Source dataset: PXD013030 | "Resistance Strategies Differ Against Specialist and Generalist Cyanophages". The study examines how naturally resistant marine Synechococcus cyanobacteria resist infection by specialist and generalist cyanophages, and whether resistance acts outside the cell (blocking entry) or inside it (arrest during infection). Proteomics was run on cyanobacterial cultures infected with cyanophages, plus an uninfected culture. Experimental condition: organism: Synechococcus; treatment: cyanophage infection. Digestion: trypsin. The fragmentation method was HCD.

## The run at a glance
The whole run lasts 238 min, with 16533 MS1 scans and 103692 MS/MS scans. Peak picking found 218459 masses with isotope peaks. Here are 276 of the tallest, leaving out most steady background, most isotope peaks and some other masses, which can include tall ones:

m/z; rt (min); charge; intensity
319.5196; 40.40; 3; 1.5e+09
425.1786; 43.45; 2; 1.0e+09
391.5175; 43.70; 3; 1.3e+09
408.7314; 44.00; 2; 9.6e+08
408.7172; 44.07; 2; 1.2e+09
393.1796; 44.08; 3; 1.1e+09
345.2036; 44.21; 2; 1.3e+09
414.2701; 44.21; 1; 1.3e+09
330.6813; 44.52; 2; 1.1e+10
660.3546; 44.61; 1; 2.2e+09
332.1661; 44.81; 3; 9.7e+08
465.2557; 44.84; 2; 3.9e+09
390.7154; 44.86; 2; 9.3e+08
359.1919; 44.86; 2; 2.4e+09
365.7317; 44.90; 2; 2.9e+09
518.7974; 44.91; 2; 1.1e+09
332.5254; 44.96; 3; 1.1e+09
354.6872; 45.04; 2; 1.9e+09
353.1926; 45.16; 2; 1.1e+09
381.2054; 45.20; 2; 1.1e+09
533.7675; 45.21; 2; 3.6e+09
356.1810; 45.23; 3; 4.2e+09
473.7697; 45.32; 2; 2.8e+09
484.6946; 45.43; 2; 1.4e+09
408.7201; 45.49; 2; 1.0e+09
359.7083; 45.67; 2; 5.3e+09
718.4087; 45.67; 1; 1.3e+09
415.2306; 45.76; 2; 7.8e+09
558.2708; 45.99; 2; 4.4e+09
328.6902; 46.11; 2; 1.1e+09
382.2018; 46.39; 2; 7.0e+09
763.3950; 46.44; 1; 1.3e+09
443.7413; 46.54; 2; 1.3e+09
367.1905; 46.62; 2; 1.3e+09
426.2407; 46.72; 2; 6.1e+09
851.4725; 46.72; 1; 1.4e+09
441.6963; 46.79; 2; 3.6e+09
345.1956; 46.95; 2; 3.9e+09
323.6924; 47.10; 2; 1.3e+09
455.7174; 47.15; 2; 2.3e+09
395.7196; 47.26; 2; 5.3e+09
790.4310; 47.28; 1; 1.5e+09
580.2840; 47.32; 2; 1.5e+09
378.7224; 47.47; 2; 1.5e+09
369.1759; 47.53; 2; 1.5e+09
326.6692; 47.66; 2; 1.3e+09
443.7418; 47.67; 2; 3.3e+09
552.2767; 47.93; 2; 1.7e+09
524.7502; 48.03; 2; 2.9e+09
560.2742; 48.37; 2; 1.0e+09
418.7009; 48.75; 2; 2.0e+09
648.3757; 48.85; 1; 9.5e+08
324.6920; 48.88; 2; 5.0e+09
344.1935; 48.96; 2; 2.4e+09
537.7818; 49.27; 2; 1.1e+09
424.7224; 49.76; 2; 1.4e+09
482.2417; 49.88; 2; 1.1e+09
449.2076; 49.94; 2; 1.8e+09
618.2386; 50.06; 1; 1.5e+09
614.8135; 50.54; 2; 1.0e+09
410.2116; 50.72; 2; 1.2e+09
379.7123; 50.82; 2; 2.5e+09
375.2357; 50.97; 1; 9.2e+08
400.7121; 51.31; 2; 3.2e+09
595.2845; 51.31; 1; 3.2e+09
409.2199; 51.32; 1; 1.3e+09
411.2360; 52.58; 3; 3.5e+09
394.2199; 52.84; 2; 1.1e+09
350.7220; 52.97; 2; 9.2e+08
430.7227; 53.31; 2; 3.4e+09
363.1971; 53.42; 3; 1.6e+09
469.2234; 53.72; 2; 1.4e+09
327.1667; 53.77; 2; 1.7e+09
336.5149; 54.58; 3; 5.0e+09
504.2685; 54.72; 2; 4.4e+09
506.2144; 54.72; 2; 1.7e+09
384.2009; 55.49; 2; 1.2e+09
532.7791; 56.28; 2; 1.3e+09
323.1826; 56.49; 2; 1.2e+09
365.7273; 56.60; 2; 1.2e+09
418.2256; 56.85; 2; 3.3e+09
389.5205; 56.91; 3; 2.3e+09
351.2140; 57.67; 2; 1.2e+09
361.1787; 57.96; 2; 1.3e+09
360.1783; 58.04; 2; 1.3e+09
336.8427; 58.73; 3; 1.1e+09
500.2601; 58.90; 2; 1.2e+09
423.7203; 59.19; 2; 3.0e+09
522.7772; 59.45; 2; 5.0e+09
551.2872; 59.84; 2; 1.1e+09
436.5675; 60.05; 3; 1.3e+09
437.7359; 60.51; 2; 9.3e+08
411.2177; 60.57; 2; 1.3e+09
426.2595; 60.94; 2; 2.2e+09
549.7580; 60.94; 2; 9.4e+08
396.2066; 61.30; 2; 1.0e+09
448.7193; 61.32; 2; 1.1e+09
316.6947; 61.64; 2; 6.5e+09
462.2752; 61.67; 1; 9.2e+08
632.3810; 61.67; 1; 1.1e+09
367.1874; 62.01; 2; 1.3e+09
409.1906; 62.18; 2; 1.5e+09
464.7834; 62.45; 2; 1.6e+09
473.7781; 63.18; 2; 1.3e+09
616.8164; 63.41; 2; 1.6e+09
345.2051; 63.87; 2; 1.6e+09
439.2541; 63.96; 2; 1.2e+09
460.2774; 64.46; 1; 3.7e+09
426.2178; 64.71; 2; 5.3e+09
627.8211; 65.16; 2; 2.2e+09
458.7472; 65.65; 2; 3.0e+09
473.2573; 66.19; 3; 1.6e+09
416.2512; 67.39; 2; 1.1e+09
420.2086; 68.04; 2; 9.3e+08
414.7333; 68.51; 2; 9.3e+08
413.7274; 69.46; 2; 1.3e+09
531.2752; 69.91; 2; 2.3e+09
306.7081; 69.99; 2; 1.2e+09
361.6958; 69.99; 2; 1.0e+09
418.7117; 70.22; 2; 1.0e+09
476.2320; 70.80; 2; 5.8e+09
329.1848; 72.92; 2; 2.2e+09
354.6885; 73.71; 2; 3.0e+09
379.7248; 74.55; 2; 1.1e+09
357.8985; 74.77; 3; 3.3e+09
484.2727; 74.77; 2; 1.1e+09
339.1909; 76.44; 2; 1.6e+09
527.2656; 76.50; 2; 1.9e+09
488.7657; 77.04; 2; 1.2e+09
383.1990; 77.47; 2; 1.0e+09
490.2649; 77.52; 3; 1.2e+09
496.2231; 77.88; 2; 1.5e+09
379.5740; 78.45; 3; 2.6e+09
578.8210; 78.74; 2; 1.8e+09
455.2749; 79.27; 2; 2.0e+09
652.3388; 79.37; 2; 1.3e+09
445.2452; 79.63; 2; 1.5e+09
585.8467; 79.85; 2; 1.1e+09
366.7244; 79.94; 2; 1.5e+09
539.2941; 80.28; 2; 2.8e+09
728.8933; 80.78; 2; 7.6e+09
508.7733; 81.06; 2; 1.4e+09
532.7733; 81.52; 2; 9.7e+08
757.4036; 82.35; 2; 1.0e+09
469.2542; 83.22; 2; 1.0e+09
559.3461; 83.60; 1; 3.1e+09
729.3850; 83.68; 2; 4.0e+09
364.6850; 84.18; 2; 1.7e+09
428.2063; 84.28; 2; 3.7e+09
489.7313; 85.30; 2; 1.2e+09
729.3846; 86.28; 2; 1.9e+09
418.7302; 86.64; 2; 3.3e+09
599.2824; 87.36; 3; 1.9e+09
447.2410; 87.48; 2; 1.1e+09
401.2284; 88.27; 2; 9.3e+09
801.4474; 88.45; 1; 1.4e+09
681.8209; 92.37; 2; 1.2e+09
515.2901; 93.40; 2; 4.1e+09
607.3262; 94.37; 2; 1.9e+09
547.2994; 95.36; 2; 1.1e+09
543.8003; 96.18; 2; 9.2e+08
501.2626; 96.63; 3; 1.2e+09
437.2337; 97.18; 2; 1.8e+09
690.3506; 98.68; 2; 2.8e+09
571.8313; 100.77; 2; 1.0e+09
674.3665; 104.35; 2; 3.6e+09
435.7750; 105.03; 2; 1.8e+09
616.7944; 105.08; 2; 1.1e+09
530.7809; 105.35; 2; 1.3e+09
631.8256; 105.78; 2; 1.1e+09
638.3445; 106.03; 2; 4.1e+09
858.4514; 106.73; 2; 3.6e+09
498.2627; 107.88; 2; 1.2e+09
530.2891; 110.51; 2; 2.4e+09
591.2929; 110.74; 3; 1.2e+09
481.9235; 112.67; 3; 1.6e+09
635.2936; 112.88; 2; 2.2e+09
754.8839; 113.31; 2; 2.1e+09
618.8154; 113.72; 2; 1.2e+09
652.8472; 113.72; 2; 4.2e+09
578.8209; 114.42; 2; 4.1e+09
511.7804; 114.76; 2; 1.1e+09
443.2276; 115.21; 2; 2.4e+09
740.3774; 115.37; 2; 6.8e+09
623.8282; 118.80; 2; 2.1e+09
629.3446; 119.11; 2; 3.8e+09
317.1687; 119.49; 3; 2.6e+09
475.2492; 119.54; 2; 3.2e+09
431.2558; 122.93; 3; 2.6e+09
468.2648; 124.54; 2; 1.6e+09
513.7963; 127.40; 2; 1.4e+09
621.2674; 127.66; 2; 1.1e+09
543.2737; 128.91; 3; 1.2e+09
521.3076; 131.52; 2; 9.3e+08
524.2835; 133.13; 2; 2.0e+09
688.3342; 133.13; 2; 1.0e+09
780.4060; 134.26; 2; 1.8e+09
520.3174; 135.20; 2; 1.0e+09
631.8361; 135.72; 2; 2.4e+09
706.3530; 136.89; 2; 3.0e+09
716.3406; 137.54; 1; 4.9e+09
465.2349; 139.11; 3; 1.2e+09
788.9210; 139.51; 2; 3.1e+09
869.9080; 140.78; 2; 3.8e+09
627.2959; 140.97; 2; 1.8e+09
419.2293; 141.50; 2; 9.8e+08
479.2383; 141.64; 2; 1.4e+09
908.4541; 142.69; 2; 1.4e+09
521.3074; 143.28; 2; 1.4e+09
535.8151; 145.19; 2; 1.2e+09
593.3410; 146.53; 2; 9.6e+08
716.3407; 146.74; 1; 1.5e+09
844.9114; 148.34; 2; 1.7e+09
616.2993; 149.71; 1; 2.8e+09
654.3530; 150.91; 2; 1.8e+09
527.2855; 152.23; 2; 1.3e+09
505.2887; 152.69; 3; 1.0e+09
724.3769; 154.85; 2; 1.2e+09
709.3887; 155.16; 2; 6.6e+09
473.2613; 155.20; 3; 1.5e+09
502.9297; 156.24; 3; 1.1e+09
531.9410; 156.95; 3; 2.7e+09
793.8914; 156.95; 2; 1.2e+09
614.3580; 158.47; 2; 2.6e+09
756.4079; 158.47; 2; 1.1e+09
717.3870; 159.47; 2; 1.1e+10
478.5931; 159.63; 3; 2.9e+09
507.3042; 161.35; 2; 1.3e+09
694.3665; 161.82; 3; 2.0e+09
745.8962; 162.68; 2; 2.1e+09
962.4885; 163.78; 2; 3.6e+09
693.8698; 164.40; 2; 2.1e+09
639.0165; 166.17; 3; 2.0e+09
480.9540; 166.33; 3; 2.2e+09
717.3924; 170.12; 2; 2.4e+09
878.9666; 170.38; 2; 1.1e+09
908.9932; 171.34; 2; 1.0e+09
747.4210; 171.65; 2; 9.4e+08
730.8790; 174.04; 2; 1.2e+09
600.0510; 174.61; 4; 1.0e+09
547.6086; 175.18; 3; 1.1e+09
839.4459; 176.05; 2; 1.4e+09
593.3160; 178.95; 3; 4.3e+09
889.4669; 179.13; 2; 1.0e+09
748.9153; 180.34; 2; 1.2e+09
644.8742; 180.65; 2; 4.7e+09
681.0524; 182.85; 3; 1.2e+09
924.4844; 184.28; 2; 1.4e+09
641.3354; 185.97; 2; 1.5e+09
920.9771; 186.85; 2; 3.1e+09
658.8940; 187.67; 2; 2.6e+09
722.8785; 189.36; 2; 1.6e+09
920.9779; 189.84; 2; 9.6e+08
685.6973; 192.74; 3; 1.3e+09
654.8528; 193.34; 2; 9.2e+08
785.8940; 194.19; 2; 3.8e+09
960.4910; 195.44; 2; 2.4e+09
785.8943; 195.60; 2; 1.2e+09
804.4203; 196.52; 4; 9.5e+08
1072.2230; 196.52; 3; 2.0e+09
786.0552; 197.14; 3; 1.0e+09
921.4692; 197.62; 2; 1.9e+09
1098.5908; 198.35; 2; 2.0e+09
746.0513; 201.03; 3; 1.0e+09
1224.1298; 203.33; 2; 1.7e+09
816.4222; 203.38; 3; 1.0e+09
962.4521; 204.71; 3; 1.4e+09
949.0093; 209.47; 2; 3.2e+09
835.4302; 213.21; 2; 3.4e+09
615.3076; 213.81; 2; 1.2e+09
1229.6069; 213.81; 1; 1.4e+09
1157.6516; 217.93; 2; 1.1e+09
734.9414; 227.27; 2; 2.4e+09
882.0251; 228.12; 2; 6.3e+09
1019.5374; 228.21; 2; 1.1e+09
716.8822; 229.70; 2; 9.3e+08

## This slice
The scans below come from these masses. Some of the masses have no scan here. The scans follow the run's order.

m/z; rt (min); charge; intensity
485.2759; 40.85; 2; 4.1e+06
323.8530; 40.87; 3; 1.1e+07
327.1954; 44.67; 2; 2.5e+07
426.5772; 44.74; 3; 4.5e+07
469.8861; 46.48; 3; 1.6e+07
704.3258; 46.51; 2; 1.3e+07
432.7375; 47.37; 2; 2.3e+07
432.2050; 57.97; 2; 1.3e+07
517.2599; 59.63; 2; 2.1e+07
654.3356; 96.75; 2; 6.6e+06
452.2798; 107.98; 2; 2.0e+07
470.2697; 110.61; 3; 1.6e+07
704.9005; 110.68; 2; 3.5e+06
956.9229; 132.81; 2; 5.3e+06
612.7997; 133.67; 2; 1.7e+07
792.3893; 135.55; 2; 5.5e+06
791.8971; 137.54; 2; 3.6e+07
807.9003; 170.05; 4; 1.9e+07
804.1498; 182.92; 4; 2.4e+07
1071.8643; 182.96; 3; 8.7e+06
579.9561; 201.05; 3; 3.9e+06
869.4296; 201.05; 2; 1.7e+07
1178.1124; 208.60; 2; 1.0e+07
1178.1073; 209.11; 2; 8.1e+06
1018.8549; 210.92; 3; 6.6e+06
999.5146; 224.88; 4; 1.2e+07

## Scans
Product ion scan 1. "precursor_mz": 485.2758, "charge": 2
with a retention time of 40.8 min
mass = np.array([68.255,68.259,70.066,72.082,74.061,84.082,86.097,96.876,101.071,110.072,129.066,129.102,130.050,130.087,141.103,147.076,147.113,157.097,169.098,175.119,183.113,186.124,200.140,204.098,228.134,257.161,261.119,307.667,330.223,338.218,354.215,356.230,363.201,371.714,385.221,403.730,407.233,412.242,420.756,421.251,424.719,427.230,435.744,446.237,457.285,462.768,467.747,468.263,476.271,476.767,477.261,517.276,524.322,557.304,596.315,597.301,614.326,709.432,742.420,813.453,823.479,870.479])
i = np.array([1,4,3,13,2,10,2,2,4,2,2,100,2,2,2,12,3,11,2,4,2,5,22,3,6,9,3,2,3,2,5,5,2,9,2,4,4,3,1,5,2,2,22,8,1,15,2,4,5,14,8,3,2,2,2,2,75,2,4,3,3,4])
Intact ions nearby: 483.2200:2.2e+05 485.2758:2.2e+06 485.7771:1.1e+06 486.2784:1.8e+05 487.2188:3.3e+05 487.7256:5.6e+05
Peptide: VGAKPAK(cam)GGQ
ID confidence: fairly high
Assigned peaks: {"a2": 129.102, "y6": 614.326, "a3": 200.140, "y9++": 435.744, "p-NH3++": 476.767, "imm V": 72.082, "y1": 147.076, "b2": 157.097, "imm K-NH3": 84.082, "internal-AK(cam)": 257.161, "y7++": 371.714, "y4": 446.237, "b3": 228.134, "p-H2O++": 476.271, "b4": 356.230, "internal-PAK(cam)": 354.215, "y7": 742.420, "y9": 870.479, "imm Q": 101.071, "b9-NH3++": 403.730, "y8++": 407.233, "b9++": 412.242, "y3": 261.119, "imm P": 70.066, "y5": 517.276, "y2": 204.098, "b9": 823.479, "y8": 813.453, "b7": 709.432, "y7-NH3++": 363.201, "y1-NH3": 130.050, "y6-NH3": 597.301, "y6++": 307.667, "internal-PA-CO": 141.103, "y1-H2O": 129.066, "b6": 524.322, "y9-NH3++": 427.230, "b4-H2O": 338.218, "internal-PA": 169.098}

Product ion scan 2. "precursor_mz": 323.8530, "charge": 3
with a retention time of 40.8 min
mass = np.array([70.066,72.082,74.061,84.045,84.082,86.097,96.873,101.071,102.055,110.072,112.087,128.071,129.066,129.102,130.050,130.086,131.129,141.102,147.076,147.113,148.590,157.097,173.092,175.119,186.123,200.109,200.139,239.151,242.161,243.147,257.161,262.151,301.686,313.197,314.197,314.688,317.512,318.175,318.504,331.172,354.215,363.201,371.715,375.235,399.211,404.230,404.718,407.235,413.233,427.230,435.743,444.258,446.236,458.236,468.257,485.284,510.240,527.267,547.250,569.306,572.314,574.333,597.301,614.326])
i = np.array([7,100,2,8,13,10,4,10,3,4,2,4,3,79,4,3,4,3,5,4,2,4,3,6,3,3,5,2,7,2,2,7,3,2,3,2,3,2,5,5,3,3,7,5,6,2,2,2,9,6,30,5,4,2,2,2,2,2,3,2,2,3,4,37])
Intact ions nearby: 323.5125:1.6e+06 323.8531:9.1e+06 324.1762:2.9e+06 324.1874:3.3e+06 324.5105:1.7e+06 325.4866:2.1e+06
The same neutral mass as scan 1, in a different charge state and at about the same time. Shared peaks include that scan's b2, y1, y4, y6, y7++, y8++ and y9++.
Peptide: VGAKPAK(cam)GGQ
ID confidence: medium
Assigned peaks: {"imm V": 72.082, "a2": 129.102, "y6": 614.326, "y9++": 435.743, "imm K-NH3": 84.082, "imm Q": 101.071, "imm Q-NH3": 84.045, "imm P": 70.066, "y7++": 371.715, "y9-NH3++": 427.230, "y1": 147.076, "a3": 200.139, "y6-NH3": 597.301, "y4": 446.236, "y1-NH3": 130.050, "b2": 157.097, "y1-H2O": 129.066, "internal-PAK(cam)": 354.215, "y7-NH3++": 363.201, "p-NH3+++": 318.175, "internal-PAK(cam)GG": 468.257, "internal-AK(cam)": 257.161, "y8++": 407.235, "internal-K(cam)G": 243.147}

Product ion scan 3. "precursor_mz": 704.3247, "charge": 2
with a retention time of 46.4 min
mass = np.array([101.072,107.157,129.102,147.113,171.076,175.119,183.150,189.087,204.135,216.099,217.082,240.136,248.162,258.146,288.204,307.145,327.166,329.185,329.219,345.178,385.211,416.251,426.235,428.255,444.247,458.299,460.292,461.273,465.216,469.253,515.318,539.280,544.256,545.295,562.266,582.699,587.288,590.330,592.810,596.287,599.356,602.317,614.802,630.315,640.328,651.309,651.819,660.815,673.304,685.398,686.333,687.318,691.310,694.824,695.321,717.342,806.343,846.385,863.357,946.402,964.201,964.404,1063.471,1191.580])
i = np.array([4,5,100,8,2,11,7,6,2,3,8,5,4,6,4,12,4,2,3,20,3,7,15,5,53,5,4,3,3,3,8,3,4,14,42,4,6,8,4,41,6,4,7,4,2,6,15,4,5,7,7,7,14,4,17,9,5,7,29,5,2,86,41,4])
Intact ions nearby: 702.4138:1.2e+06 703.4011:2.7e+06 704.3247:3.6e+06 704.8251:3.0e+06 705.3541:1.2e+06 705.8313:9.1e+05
Peptide: SEKVTGDEPGTC(cam)K
ID confidence: high
Assigned peaks: {"y1-H2O": 129.102, "y9": 964.404, "b4": 444.247, "y5": 562.266, "y11++": 596.287, "y10": 1063.471, "y8": 863.357, "b3": 345.178, "p-H2O++": 695.321, "b4-H2O": 426.235, "y6": 691.310, "b5": 545.295, "y2": 307.145, "b7": 717.342, "b2": 217.082, "y1": 147.113, "a4": 416.251, "b8": 846.385, "a2": 189.087, "y11-H2O++": 587.288, "internal-EK": 258.146, "y7": 806.343, "y6-H2O": 673.304, "internal-EK-H2O": 240.136, "y9-H2O": 946.402, "y11": 1191.580, "y5-H2O": 544.256, "b6": 602.317, "y12++": 660.815, "b3-H2O": 327.166, "y4": 465.216, "internal-KVT": 329.219}

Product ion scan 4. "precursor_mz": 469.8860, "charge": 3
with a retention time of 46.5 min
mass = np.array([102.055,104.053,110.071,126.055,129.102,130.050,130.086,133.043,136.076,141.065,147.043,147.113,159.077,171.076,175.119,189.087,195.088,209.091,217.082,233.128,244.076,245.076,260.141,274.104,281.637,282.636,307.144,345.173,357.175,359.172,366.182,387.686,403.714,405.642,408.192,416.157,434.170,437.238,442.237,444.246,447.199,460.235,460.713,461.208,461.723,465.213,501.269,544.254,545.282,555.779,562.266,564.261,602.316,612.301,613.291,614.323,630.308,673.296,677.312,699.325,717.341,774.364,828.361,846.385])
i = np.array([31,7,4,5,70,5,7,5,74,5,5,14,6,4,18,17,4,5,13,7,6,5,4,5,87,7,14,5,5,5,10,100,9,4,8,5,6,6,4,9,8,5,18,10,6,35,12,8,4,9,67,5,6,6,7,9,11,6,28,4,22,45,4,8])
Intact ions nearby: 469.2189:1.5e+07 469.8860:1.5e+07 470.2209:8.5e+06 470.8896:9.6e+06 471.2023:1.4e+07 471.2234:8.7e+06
The same neutral mass as scan 3, at another charge and at about the same time. Recurring here: that scan's b4, b6, b7, b8, y1, y2, y4 and y5.
Peptide: SEKVTGDEPGTC(cam)K
ID confidence: high
Assigned peaks: {"y5++": 281.637, "y1-H2O": 129.102, "y5": 562.266, "y4": 465.213, "imm E": 102.055, "b7": 717.341, "a2": 189.087, "y1": 147.113, "y2": 307.144, "b2": 217.082, "b4": 444.246, "y4-H2O": 447.199, "y5-H2O": 544.254, "b8": 846.385, "y3": 408.192, "y1-NH3": 130.086, "b6": 602.316, "y6-H2O": 673.296, "internal-TGD": 274.104, "b3": 345.173, "internal-PGTC(cam)": 416.157, "b7++": 359.172, "imm C(cam)": 133.043, "b7-H2O": 699.325}

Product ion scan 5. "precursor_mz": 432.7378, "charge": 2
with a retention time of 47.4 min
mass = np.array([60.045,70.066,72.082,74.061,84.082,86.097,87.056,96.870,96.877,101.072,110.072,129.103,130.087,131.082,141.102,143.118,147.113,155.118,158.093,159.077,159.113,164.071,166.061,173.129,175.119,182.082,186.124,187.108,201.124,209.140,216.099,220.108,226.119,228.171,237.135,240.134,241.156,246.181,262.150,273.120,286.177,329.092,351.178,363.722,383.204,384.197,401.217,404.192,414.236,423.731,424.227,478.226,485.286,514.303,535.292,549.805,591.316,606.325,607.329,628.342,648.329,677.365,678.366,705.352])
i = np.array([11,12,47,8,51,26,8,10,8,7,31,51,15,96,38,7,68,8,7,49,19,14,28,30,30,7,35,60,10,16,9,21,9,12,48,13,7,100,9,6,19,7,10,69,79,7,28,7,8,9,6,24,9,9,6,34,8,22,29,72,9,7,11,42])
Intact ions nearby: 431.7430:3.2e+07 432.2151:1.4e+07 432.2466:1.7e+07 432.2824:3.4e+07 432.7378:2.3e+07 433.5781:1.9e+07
Peptide: VHNIPER
ID confidence: high
Assigned peaks: {"y6++": 383.204, "y5": 628.342, "b2": 237.135, "imm V": 72.082, "imm H": 110.072, "y1": 175.119, "y3": 401.217, "imm L/I": 86.097, "a2": 209.140, "imm P": 70.066, "b3": 351.178, "p-H2O++": 423.731, "y4": 514.303, "imm N": 87.056, "y1-NH3": 158.093, "p-NH3++": 424.227}
Likely interfering peptide: SAGGLSESR (2+, m/z 432.22): b2 159.077, b3 216.099, y2 262.150, b4 273.120, y4 478.226, y6 648.329, y7 705.352

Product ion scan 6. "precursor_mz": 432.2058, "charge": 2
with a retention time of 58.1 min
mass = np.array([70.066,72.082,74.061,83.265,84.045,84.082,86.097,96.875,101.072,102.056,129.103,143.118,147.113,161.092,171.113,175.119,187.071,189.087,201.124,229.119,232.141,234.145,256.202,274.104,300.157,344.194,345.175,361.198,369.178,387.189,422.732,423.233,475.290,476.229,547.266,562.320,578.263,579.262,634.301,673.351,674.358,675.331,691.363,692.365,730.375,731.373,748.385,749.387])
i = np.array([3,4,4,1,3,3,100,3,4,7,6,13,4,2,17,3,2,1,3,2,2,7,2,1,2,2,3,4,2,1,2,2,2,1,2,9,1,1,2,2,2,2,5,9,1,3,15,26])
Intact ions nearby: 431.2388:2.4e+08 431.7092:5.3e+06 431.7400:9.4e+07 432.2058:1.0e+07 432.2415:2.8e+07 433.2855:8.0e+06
Peptide: TSQADWR
ID confidence: fairly high
Assigned peaks: {"y2": 361.198, "a1": 74.061, "imm Q": 101.072, "y1": 175.119, "imm Q-NH3": 84.045, "a2": 161.092, "y5": 675.331, "y4": 547.266, "b2": 189.087, "y3": 476.229}
Likely interfering peptide: LGESLQSK (2+, m/z 431.24): y1 147.113, b2 171.113, y2 234.145, b3 300.157, b4 387.189, y4 475.290, y5 562.320, y6 691.363, y7 748.385

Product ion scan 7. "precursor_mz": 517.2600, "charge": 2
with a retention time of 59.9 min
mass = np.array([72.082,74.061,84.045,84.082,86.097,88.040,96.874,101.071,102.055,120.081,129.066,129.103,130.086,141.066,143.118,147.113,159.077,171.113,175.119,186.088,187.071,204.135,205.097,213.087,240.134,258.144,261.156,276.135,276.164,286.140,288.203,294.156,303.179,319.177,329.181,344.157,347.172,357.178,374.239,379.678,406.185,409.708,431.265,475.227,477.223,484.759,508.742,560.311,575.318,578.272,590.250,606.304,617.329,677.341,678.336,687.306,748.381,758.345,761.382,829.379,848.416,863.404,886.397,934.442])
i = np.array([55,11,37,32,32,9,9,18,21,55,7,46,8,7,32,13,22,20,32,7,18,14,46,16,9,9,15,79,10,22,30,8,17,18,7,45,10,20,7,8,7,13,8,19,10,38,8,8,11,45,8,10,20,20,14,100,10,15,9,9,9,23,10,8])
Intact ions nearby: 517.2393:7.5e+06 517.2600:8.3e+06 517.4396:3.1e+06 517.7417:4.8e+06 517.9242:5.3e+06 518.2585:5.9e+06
Peptide: VADAVTAAC(cam)R
ID confidence: high
Assigned peaks: {"imm V": 72.082, "y5": 578.272, "y1": 175.119, "a2": 143.118, "y8": 863.404, "b3": 286.140, "b4": 357.178, "b2": 171.113, "y6": 677.341, "imm T": 74.061, "y4": 477.223, "y7": 748.381, "imm D": 88.040, "a3": 258.144, "p-NH3++": 508.742, "y9": 934.442, "a4": 329.181, "y3": 406.185}

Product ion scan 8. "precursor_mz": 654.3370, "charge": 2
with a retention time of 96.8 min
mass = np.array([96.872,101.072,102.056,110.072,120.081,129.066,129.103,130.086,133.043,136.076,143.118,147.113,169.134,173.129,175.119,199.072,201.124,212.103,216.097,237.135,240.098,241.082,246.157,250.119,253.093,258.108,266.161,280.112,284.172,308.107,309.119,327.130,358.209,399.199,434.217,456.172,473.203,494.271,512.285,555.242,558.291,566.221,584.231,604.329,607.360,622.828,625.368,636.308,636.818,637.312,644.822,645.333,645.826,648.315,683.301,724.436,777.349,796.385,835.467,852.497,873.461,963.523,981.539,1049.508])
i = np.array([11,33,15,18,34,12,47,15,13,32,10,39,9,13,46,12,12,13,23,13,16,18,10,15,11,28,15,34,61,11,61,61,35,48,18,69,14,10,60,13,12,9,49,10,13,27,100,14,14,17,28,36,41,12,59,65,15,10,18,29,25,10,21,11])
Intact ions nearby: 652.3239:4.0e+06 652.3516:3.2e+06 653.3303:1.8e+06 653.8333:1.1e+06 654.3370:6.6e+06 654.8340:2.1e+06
Peptide: (pyro)-QSQEQVIIDHK
ID confidence: high
Assigned peaks: {"y5": 625.368, "b4": 456.172, "y6": 724.436, "b3": 327.130, "b3-H2O": 309.119, "y2": 284.172, "y4": 512.285, "b6": 683.301, "b5": 584.231, "y3": 399.199, "y1-H2O": 129.103, "p-NH3++": 645.826, "y1": 147.113, "p-H2O++": 645.333, "imm Q": 101.072, "y7": 852.497, "internal-QE": 258.108, "internal-SQ": 216.097, "y8": 981.539, "y7-NH3": 835.467, "imm H": 110.072, "internal-QE-H2O": 240.098, "y1-NH3": 130.086, "imm E": 102.056, "y2-H2O": 266.161, "internal-SQEQ": 473.203, "y5-H2O": 607.360, "b2": 199.072, "internal-DH": 253.093, "y8-H2O": 963.523, "y4-H2O": 494.271, "b7": 796.385, "b5-H2O": 566.221}

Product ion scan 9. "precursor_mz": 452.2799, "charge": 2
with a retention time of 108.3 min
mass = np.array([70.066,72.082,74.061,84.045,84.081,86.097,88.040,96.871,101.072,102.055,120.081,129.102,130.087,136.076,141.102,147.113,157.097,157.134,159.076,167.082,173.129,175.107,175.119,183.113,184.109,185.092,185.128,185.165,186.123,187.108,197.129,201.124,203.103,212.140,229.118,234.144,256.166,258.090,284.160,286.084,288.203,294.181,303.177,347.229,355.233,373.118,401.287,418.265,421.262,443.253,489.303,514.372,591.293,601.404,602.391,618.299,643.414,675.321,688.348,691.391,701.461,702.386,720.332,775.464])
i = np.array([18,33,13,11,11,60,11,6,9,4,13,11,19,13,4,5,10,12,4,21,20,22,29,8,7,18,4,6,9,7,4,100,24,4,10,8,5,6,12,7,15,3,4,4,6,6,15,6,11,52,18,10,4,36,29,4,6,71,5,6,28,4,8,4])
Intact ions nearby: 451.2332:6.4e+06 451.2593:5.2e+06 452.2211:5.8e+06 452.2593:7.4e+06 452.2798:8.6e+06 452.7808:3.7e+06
Peptide: TTVIAALSK
ID confidence: high
Assigned peaks: {"y4-NH3++": 201.124, "imm L/I": 86.097, "imm V": 72.082, "y6": 602.391, "y7": 701.461, "b2": 203.103, "a2": 175.107, "y1-NH3": 130.087, "b2-H2O": 185.092, "y5": 489.303, "a1": 74.061, "internal-IA-CO": 157.134, "b3-H2O": 284.160, "y1-H2O": 129.102, "imm K-NH3": 84.081, "y2": 234.144, "internal-VIAA": 355.233, "y4": 418.265, "y1": 147.113, "internal-IAA": 256.166, "internal-IA": 185.128, "y3": 347.229}

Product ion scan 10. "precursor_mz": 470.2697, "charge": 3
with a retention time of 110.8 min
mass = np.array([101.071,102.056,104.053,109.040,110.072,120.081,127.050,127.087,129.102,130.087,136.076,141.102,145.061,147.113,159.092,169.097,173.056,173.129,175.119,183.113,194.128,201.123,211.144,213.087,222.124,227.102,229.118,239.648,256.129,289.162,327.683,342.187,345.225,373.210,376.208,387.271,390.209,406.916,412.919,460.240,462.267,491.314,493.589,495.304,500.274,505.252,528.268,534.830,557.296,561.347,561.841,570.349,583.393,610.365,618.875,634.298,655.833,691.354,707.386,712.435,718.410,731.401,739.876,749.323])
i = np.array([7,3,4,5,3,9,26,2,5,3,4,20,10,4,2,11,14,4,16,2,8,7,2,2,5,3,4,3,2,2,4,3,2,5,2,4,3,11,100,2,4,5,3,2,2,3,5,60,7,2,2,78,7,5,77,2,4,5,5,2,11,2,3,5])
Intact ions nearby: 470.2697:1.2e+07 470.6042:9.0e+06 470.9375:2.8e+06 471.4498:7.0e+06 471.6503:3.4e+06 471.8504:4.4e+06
Peptide: GDPASLREPVLVR
ID confidence: high
Assigned peaks: {"y11+++": 412.919, "y10++": 570.349, "y11++": 618.875, "y9++": 534.830, "internal-PA-CO": 141.102, "y1": 175.119, "b2": 173.056, "internal-PA": 169.097, "a2": 145.061, "internal-SL": 201.123, "y5": 583.393, "y11-NH3++": 610.365, "y8++": 491.314, "internal-SL-CO": 173.129, "y3": 387.271, "imm E": 102.056, "internal-EP": 227.102, "y10-H2O++": 561.347, "internal-SL-H2O": 183.113, "y6": 712.435, "y10-NH3++": 561.841, "internal-PAS": 256.129, "internal-DP": 213.087}

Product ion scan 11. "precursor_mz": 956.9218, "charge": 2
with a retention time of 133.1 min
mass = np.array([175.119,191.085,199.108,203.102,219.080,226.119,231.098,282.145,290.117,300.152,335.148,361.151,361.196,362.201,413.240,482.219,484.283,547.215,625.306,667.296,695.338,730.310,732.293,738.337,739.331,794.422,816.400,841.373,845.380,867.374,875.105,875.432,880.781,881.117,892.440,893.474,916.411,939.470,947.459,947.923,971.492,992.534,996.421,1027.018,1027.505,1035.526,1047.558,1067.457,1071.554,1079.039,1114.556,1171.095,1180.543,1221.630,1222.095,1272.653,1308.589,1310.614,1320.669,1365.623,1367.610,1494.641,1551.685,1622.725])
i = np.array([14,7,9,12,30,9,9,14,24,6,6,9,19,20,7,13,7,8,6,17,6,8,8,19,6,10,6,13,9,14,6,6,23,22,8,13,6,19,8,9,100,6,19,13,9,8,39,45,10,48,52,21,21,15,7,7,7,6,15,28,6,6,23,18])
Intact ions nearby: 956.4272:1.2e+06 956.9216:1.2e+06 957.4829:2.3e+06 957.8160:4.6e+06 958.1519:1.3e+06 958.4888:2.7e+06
Peptide: M(ox)AAAGEGQIAEEAGQFC(cam)R with an M+1 precursor
ID confidence: high
Assigned peaks: {"y9": 1067.457, "b2": 219.080, "y12": 1365.623, "b3": 290.117, "y14": 1551.685, "y10": 1180.543, "y8": 996.421, "y6": 738.337, "y15": 1622.725, "y5": 667.296, "y1": 175.119, "y7": 867.374, "y3": 482.219, "b4": 361.151, "b9": 845.380, "b3-CH4SO": 226.119, "b6": 547.215, "b8": 732.293, "a2": 191.085, "y11": 1308.589, "y13-NH3++": 739.331, "b10": 916.411, "y2": 335.148}

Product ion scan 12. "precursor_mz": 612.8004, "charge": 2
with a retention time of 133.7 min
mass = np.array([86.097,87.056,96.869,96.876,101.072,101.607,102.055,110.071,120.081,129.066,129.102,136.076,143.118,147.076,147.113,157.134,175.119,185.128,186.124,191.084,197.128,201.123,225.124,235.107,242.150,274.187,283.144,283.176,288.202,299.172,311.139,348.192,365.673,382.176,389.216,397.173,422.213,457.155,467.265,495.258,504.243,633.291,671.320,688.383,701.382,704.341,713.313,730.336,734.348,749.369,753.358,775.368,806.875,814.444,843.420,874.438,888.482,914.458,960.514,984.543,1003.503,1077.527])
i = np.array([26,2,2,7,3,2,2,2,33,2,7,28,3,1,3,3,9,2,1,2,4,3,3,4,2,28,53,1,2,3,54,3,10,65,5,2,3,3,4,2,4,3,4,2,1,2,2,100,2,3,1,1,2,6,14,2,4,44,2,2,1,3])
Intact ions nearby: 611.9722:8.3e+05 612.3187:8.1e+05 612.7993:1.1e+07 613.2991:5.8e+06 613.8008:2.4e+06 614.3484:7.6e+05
Peptide: FYALPEDDVR
ID confidence: high
Assigned peaks: {"y6": 730.336, "b3": 382.176, "b2": 311.139, "a2": 283.144, "y8": 914.458, "imm F": 120.081, "y2": 274.187, "imm Y": 136.076, "imm L/I": 86.097, "y7": 843.420, "y6++": 365.673, "y1": 175.119, "y3": 389.216, "a4": 467.265, "internal-YA": 235.107, "y4": 504.243, "y9": 1077.527, "y7++": 422.213, "internal-PEDD": 457.155, "internal-AL-CO": 157.134, "internal-YAL": 348.192, "imm E": 102.055, "y6-NH3": 713.313, "internal-AL": 185.128, "b4": 495.258}

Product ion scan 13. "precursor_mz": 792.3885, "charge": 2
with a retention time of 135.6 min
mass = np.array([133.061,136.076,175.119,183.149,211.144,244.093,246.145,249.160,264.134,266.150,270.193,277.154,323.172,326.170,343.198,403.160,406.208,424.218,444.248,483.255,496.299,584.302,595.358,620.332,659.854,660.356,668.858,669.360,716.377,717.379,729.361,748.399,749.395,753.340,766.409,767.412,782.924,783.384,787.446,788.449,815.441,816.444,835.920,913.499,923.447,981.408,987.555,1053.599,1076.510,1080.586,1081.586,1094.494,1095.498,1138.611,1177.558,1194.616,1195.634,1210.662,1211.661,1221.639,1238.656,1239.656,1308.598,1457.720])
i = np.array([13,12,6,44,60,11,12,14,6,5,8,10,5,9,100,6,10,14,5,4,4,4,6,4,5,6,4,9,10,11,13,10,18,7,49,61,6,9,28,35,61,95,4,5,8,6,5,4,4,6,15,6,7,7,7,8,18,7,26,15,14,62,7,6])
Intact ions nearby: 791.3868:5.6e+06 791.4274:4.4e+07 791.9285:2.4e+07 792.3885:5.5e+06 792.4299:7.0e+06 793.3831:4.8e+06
Peptide: unidentified

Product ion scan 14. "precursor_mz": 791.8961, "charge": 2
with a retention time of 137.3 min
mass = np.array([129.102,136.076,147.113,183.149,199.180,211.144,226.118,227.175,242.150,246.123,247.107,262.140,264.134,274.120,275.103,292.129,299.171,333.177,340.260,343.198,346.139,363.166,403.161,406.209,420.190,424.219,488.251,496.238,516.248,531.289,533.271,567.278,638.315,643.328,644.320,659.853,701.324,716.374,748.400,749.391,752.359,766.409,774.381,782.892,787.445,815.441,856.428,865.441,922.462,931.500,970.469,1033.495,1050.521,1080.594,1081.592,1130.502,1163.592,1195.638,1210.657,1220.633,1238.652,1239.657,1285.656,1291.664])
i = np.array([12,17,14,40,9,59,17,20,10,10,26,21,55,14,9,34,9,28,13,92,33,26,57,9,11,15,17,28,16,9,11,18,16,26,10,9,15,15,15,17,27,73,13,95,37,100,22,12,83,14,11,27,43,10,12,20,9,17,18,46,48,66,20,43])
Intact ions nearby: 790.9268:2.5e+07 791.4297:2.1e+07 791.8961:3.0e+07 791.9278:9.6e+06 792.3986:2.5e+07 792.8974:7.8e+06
Peptide: QYAGLQGLNAAYADK
ID confidence: high
Assigned peaks: {"p-H2O++": 782.892, "y9": 922.462, "b4-NH3": 403.161, "a2": 264.134, "y12": 1220.633, "y13": 1291.664, "y10": 1050.521, "b2": 292.129, "b3-NH3": 346.139, "y4": 496.238, "y3": 333.177, "y10-NH3": 1033.495, "y7": 752.359, "b3": 363.166, "y2": 262.140, "y5": 567.278, "imm Y": 136.076, "y6": 638.315, "b5-NH3": 516.248, "y8-H2O++": 424.219, "b7-NH3": 701.324, "y1": 147.113, "b2-H2O": 274.120, "y1-H2O": 129.102, "y8": 865.441, "b5": 533.271, "b4": 420.190, "internal-LQ": 242.150, "internal-GLQ": 299.171, "b2-NH3": 275.103}
Likely interfering peptide: RLPEGYVPPAGTPLN (2+, m/z 790.93): y3 343.198, b6 716.374, y8 766.409, b7 815.441, b12 1238.652

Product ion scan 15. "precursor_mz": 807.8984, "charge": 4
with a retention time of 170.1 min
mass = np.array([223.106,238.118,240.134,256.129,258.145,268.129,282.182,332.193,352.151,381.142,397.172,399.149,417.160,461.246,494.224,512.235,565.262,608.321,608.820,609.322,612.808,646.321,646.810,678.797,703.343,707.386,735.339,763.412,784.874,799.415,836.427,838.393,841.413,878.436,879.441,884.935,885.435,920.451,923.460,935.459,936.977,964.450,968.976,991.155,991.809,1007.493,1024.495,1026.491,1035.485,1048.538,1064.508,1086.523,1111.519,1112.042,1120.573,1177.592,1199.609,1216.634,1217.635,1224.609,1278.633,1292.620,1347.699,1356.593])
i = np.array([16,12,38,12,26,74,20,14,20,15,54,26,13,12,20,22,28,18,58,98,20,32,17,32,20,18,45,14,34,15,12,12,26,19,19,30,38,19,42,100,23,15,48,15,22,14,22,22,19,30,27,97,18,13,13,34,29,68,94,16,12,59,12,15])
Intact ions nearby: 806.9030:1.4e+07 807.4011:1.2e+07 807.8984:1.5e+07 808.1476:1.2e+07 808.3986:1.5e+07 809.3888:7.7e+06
Peptide: SAVANAEHNLGLDPASLVISSASADM(ox)GPSM(ox)KR
ID confidence: fairly high
Assigned peaks: {"b13": 1292.620, "y19++": 968.976, "y14++": 735.339, "b3-H2O": 240.134, "y17++ 13C": 885.435, "b12": 1177.592, "y15++": 784.874, "y13++": 678.797, "y19+++": 646.321, "y17++": 884.935, "b11": 1064.508, "y16++": 841.413, "b3": 258.145, "y19-CH4SO++": 936.977, "y20++": 1026.491, "y14-CH4SO++": 703.343, "y18++": 920.451, "b13++": 646.810, "y13": 1356.593, "y29+++": 991.155, "b10": 1007.493, "internal-PAS-H2O": 238.118, "internal-PAS": 256.129, "y7": 838.393}

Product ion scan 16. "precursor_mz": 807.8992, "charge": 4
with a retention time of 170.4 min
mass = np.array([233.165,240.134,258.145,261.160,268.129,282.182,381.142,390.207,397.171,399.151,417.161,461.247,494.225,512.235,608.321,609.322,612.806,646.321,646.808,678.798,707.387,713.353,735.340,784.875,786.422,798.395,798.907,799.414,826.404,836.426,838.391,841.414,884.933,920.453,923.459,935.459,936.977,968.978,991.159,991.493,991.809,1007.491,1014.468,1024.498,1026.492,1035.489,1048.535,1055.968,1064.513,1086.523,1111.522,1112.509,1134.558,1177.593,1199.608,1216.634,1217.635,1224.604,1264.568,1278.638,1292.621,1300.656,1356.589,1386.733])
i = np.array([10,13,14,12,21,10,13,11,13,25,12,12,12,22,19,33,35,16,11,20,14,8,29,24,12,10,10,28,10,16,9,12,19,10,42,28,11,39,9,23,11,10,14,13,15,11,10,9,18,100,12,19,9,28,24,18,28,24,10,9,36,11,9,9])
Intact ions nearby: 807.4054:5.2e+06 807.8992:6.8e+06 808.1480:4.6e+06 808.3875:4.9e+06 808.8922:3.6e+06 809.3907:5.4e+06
Same precursor as scan 15 and at about the same time. Shared peaks include that scan's y14++, y15++, y16++, y17++, y18++, y19++, y19+++ and y20++.
Peptide: SAVANAEHNLGLDPASLVISSASADM(ox)GPSM(ox)KR
ID confidence: fairly high
Assigned peaks: {"y19++": 968.978, "b13": 1292.621, "y14++": 735.340, "b12": 1177.593, "y15++": 784.875, "y13++": 678.798, "y17++": 884.933, "b11": 1064.513, "y19+++": 646.321, "y20++": 1026.492, "b3": 258.145, "b3-H2O": 240.134, "y16++": 841.414, "y19-CH4SO++": 936.977, "b10": 1007.491, "y18++": 920.453, "y7": 838.391, "y13": 1356.589}

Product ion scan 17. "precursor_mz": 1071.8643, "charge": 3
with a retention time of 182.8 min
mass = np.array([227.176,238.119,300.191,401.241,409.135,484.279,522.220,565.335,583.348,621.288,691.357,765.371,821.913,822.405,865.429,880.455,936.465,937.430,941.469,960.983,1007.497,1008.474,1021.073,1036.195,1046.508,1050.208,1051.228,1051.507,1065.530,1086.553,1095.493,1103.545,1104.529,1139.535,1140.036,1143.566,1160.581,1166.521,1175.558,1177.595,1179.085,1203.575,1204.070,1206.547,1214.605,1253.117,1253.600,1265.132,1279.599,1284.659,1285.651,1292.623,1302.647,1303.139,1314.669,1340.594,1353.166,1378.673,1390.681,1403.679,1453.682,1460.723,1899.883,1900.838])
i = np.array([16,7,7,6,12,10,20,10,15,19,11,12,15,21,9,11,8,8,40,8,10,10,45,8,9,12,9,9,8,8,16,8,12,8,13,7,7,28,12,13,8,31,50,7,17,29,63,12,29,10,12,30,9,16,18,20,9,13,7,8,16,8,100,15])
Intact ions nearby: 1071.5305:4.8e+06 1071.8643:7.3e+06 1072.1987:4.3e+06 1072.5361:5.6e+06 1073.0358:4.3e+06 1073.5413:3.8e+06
Peptide: SAVANAEHNLGLDPASLVISSASADMGPSM(ox)KR with an M+1 precursor
ID confidence: fairly high
Assigned peaks: {"b13": 1292.623, "b26-NH3++": 1253.117, "y11": 1166.521, "y7": 822.405, "y13": 1340.594, "y14": 1453.682, "y10": 1095.493, "b17-H2O++": 821.913, "b12": 1177.595, "b16-H2O++": 765.371, "y25++": 1285.651, "y6": 691.357, "b18++": 880.455, "b10": 1007.497, "y9": 1008.474, "b11-H2O": 1046.508, "y19++": 960.983, "y22++": 1103.545, "y8": 937.430, "b15": 1460.723, "p-H2O+++": 1065.530, "b12-NH3": 1160.581, "internal-SLV": 300.191}

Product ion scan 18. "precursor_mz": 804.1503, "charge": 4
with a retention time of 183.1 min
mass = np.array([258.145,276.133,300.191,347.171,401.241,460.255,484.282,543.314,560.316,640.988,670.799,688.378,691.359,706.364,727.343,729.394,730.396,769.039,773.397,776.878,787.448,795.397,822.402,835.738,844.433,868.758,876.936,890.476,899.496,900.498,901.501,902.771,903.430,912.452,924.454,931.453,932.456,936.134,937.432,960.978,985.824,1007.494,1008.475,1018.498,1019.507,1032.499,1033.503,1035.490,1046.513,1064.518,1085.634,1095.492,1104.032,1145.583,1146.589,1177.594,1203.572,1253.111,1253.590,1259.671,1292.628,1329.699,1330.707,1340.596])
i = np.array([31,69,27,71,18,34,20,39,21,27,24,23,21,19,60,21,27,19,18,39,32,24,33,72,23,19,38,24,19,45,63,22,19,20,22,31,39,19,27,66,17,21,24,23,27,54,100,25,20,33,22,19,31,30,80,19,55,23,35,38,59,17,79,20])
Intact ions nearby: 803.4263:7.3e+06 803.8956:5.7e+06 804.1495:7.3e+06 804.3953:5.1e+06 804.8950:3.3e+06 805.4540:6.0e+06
Peptide: SAVANAEHNLGLDPASLVISSASADMGPSM(ox)KR with an M+1 precursor
ID confidence: medium
Lower-ranked matches: SAVANAEHNLGLDPASLVISSASADM(ox)GPSMKR with an M+1 precursor, very low
These differ only in where the modification sits.
Assigned peaks, taking the likeliest candidate: {"y19++": 960.978, "y14++": 727.343, "b13": 1292.628, "y15++": 776.878, "y17++": 876.936, "b11": 1064.518, "y7": 822.402, "b3": 258.145, "y8": 937.432, "internal-SLV": 300.191, "y19+++": 640.988, "y13++": 670.799, "y9": 1008.475, "y20++": 1018.498, "b26-NH3++": 1253.111, "y6": 691.359, "b10": 1007.494, "b11-H2O": 1046.513, "y13": 1340.596, "y18++": 912.452, "b12": 1177.594, "y10": 1095.492, "y29+++": 985.824}

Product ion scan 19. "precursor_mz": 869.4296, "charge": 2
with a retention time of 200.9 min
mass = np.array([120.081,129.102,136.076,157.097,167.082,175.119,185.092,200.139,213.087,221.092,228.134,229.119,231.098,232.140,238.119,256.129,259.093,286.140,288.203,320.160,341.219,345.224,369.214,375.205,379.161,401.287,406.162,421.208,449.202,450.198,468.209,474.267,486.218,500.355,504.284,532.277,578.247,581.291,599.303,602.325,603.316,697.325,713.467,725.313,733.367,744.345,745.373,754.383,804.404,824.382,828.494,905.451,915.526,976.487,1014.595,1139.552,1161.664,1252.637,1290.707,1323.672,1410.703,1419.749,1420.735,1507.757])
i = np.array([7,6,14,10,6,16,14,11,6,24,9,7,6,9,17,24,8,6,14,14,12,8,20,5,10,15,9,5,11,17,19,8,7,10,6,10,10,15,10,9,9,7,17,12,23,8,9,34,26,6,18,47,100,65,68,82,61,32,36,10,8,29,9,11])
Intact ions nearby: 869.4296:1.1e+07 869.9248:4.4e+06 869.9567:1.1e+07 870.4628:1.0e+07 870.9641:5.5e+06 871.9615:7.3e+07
Peptide: ETPSALYATAMQELGR
ID confidence: high
Assigned peaks: {"y10": 1139.552, "y9": 976.487, "y8": 905.451, "y14++": 754.383, "y11": 1252.637, "y7": 804.404, "internal-PSA": 256.129, "y6": 733.367, "internal-PSAL": 369.214, "b5-H2O": 468.209, "internal-PSA-H2O": 238.119, "y1": 175.119, "b6-H2O": 581.291, "internal-PS": 185.092, "imm Y": 136.076, "y14": 1507.757, "internal-PSALY": 532.277, "y12": 1323.672, "internal-PS-CO": 157.097, "b6": 599.303, "y5": 602.325, "internal-PSALYA": 603.316, "y14-H2O++": 745.373, "y2": 232.140, "y13": 1410.703, "y4": 474.267, "y3": 345.224, "b5": 486.218, "internal-TPS": 286.140, "b2-H2O": 213.087, "b2": 231.098, "internal-PS-H2O": 167.082}
Likely interfering peptide: YGVEEFVSDNVVILR (2+, m/z 869.96): b2 221.092, y2 288.203, b3 320.160, y3 401.287, b4 449.202, y4 500.355, b5 578.247, y6 713.467, b6 725.313, b7 824.382, y7 828.494, y8 915.526, y9 1014.595, y10 1161.664, y11 1290.707, y12 1419.749

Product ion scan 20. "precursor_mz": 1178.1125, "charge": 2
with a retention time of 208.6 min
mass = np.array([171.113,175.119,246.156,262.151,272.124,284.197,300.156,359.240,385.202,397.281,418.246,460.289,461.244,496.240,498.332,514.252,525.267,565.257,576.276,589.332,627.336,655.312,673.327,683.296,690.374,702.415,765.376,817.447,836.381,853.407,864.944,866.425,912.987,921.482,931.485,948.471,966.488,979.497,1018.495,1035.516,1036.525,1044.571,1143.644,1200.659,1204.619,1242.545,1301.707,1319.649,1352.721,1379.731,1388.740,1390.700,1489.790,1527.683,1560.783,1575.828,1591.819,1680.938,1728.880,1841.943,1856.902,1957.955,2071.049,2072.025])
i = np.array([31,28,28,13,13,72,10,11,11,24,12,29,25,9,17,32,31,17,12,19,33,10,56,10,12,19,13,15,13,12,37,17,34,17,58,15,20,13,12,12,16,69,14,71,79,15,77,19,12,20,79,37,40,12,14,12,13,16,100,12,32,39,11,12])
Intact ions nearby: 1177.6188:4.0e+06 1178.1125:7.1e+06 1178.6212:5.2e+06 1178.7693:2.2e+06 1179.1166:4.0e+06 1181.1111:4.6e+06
Peptide: DVGLELPAGLADPQLTSITSDSR
ID confidence: high
Assigned peaks: {"y17": 1728.880, "y11": 1204.619, "b15": 1489.790, "y17++": 864.944, "b6": 627.336, "b5": 514.252, "internal-PAGLAD": 525.267, "y1": 175.119, "y12": 1319.649, "y18++": 921.482, "y5": 565.257, "y8": 866.425, "y15": 1560.783, "y7": 765.376, "y2": 262.151, "b3": 272.124, "y9": 979.497, "y18": 1841.943, "internal-GLE": 300.156, "b5-H2O": 496.240}

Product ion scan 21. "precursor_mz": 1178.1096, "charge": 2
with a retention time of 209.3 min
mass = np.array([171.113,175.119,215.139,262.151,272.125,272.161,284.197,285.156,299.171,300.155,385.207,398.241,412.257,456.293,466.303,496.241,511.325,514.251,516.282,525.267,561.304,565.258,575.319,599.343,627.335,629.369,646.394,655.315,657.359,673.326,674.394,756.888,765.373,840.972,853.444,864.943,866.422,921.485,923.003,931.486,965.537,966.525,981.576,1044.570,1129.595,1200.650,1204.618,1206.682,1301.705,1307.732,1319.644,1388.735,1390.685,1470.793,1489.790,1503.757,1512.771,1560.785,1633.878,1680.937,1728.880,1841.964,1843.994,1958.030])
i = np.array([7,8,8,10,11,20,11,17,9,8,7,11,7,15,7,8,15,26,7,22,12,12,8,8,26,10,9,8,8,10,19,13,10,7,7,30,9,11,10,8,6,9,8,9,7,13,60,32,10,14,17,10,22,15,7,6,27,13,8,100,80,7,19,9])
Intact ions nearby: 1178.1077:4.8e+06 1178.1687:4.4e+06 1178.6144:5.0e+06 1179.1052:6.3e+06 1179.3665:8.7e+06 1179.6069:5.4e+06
Same precursor as scan 20. The peaks in common include that scan's y8, y11, y12, y15, y17, y17++, y18 and y18++.
Peptide: DVGLELPAGLADPQLTSITSDSR
ID confidence: high
Assigned peaks: {"y17": 1728.880, "y11": 1204.618, "y17++": 864.943, "b5": 514.251, "b6": 627.335, "internal-PAGLAD": 525.267, "y13": 1390.685, "y12": 1319.644, "y15": 1560.785, "y5": 565.258, "y18++": 921.485, "b3": 272.125, "y2": 262.151, "y7": 765.373, "y8": 866.422, "y1": 175.119, "internal-GLE": 300.155, "a6": 599.343, "b5-H2O": 496.241, "b15": 1489.790, "b4": 385.207, "y18": 1841.964, "b10": 965.537, "y14": 1503.757}

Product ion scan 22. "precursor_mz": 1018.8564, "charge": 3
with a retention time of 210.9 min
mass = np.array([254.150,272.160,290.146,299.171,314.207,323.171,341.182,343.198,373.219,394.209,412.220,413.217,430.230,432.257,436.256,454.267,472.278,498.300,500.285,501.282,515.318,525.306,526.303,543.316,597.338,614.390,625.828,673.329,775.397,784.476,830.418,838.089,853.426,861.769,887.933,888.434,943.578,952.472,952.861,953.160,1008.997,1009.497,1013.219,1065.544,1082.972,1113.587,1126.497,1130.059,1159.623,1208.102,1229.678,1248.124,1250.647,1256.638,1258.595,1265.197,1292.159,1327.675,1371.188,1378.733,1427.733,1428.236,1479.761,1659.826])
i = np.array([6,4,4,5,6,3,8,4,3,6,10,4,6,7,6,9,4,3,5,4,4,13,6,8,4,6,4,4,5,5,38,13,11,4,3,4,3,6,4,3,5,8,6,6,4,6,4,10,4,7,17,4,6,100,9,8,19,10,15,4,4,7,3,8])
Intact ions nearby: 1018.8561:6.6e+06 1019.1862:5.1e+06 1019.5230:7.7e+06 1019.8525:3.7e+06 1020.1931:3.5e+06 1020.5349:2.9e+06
Peptide: SLLSAAPGVELIEDPATNRFPMPTDVTGR
ID confidence: fairly high
Assigned peaks: {"y23++": 1256.638, "y15++": 830.418, "y24++": 1292.159, "y26++": 1371.188, "b6-H2O": 525.306, "y25++": 1327.675, "y20++": 1130.059, "b5-H2O": 454.267, "y15": 1659.826, "b6": 543.316, "y18++ 13C": 1009.497, "y27++ 13C": 1428.236, "y4": 432.257, "y22++": 1208.102, "b3": 314.207, "y19++": 1065.544, "internal-PGV": 254.150, "y18++": 1008.997, "a6": 515.318, "b5": 472.278, "y16++ 13C": 888.434, "y23-NH3++": 1248.124, "internal-LSA": 272.160, "internal-LSAA": 343.198, "y27++": 1427.733, "y16++": 887.933}

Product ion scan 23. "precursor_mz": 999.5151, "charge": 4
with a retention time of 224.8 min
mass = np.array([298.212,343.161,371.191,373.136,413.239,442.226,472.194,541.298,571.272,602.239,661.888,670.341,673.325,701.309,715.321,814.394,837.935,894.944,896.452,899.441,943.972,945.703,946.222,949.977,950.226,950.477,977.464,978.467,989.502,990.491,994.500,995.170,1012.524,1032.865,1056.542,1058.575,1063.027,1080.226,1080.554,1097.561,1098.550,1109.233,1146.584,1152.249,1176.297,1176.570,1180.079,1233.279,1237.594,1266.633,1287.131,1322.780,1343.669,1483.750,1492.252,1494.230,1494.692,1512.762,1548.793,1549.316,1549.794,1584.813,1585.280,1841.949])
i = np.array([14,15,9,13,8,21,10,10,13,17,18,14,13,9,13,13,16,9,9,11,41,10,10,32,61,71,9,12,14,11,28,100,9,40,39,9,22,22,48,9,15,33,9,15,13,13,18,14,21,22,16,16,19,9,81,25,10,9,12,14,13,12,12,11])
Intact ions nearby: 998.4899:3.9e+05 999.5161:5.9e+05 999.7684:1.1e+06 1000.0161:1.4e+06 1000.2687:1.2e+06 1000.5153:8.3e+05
Peptide: VVVN(deam)GAESAALPTVLVDYAHTPDGLENALAASRPFTDGR
ID confidence: fairly high
Assigned peaks: {"y28+++": 995.170, "y28++": 1492.252, "y37++++ 13C2": 950.477, "y37++++ 13C": 950.226, "y31+++ 13C": 1080.554, "y18++": 943.972, "y29+++": 1032.865, "y30+++": 1056.542, "y32+++": 1109.233, "y37++++": 949.977, "y19++": 994.500, "y31+++": 1080.226, "y20++": 1063.027, "y23++": 1237.594, "y25++": 1343.669, "y22++": 1180.079, "y16++": 837.935, "y24++": 1287.131, "y21++": 1098.550, "y33+++": 1152.249, "internal-VN(deam)GA": 343.161, "y36+++": 1233.279, "b7": 670.341, "b3": 298.212, "internal-N(deam)GAE": 373.136, "y29++": 1548.793, "b10": 899.441, "b6": 541.298, "y28-NH3++": 1483.750, "internal-VVN(deam)G": 371.191, "b11": 1012.524, "b4": 413.239}

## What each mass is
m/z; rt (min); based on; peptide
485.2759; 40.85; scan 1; VGAKPAK(cam)GGQ
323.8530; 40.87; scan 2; VGAKPAK(cam)GGQ (uncertain)
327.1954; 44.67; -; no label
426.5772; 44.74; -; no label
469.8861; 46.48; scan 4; SEKVTGDEPGTC(cam)K
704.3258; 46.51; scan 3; SEKVTGDEPGTC(cam)K
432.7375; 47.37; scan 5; VHNIPER
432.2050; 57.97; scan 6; TSQADWR
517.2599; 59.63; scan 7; VADAVTAAC(cam)R
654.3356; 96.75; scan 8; (pyro)-QSQEQVIIDHK
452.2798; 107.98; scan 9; TTVIAALSK
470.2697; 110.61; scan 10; GDPASLREPVLVR
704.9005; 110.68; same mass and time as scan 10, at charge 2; GDPASLREPVLVR
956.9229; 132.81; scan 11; M(ox)AAAGEGQIAEEAGQFC(cam)R with an M+1 precursor
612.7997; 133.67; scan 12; FYALPEDDVR
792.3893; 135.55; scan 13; no label
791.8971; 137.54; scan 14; QYAGLQGLNAAYADK
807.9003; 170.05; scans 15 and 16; SAVANAEHNLGLDPASLVISSASADM(ox)GPSM(ox)KR
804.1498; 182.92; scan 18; SAVANAEHNLGLDPASLVISSASADMGPSM(ox)KR with an M+1 precursor (site uncertain)
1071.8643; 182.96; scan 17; SAVANAEHNLGLDPASLVISSASADMGPSM(ox)KR with an M+1 precursor
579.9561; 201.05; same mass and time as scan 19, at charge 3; ETPSALYATAMQELGR
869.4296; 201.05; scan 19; ETPSALYATAMQELGR
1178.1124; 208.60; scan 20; DVGLELPAGLADPQLTSITSDSR
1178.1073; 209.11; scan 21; DVGLELPAGLADPQLTSITSDSR
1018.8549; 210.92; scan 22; SLLSAAPGVELIEDPATNRFPMPTDVTGR
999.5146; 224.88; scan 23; VVVN(deam)GAESAALPTVLVDYAHTPDGLENALAASRPFTDGR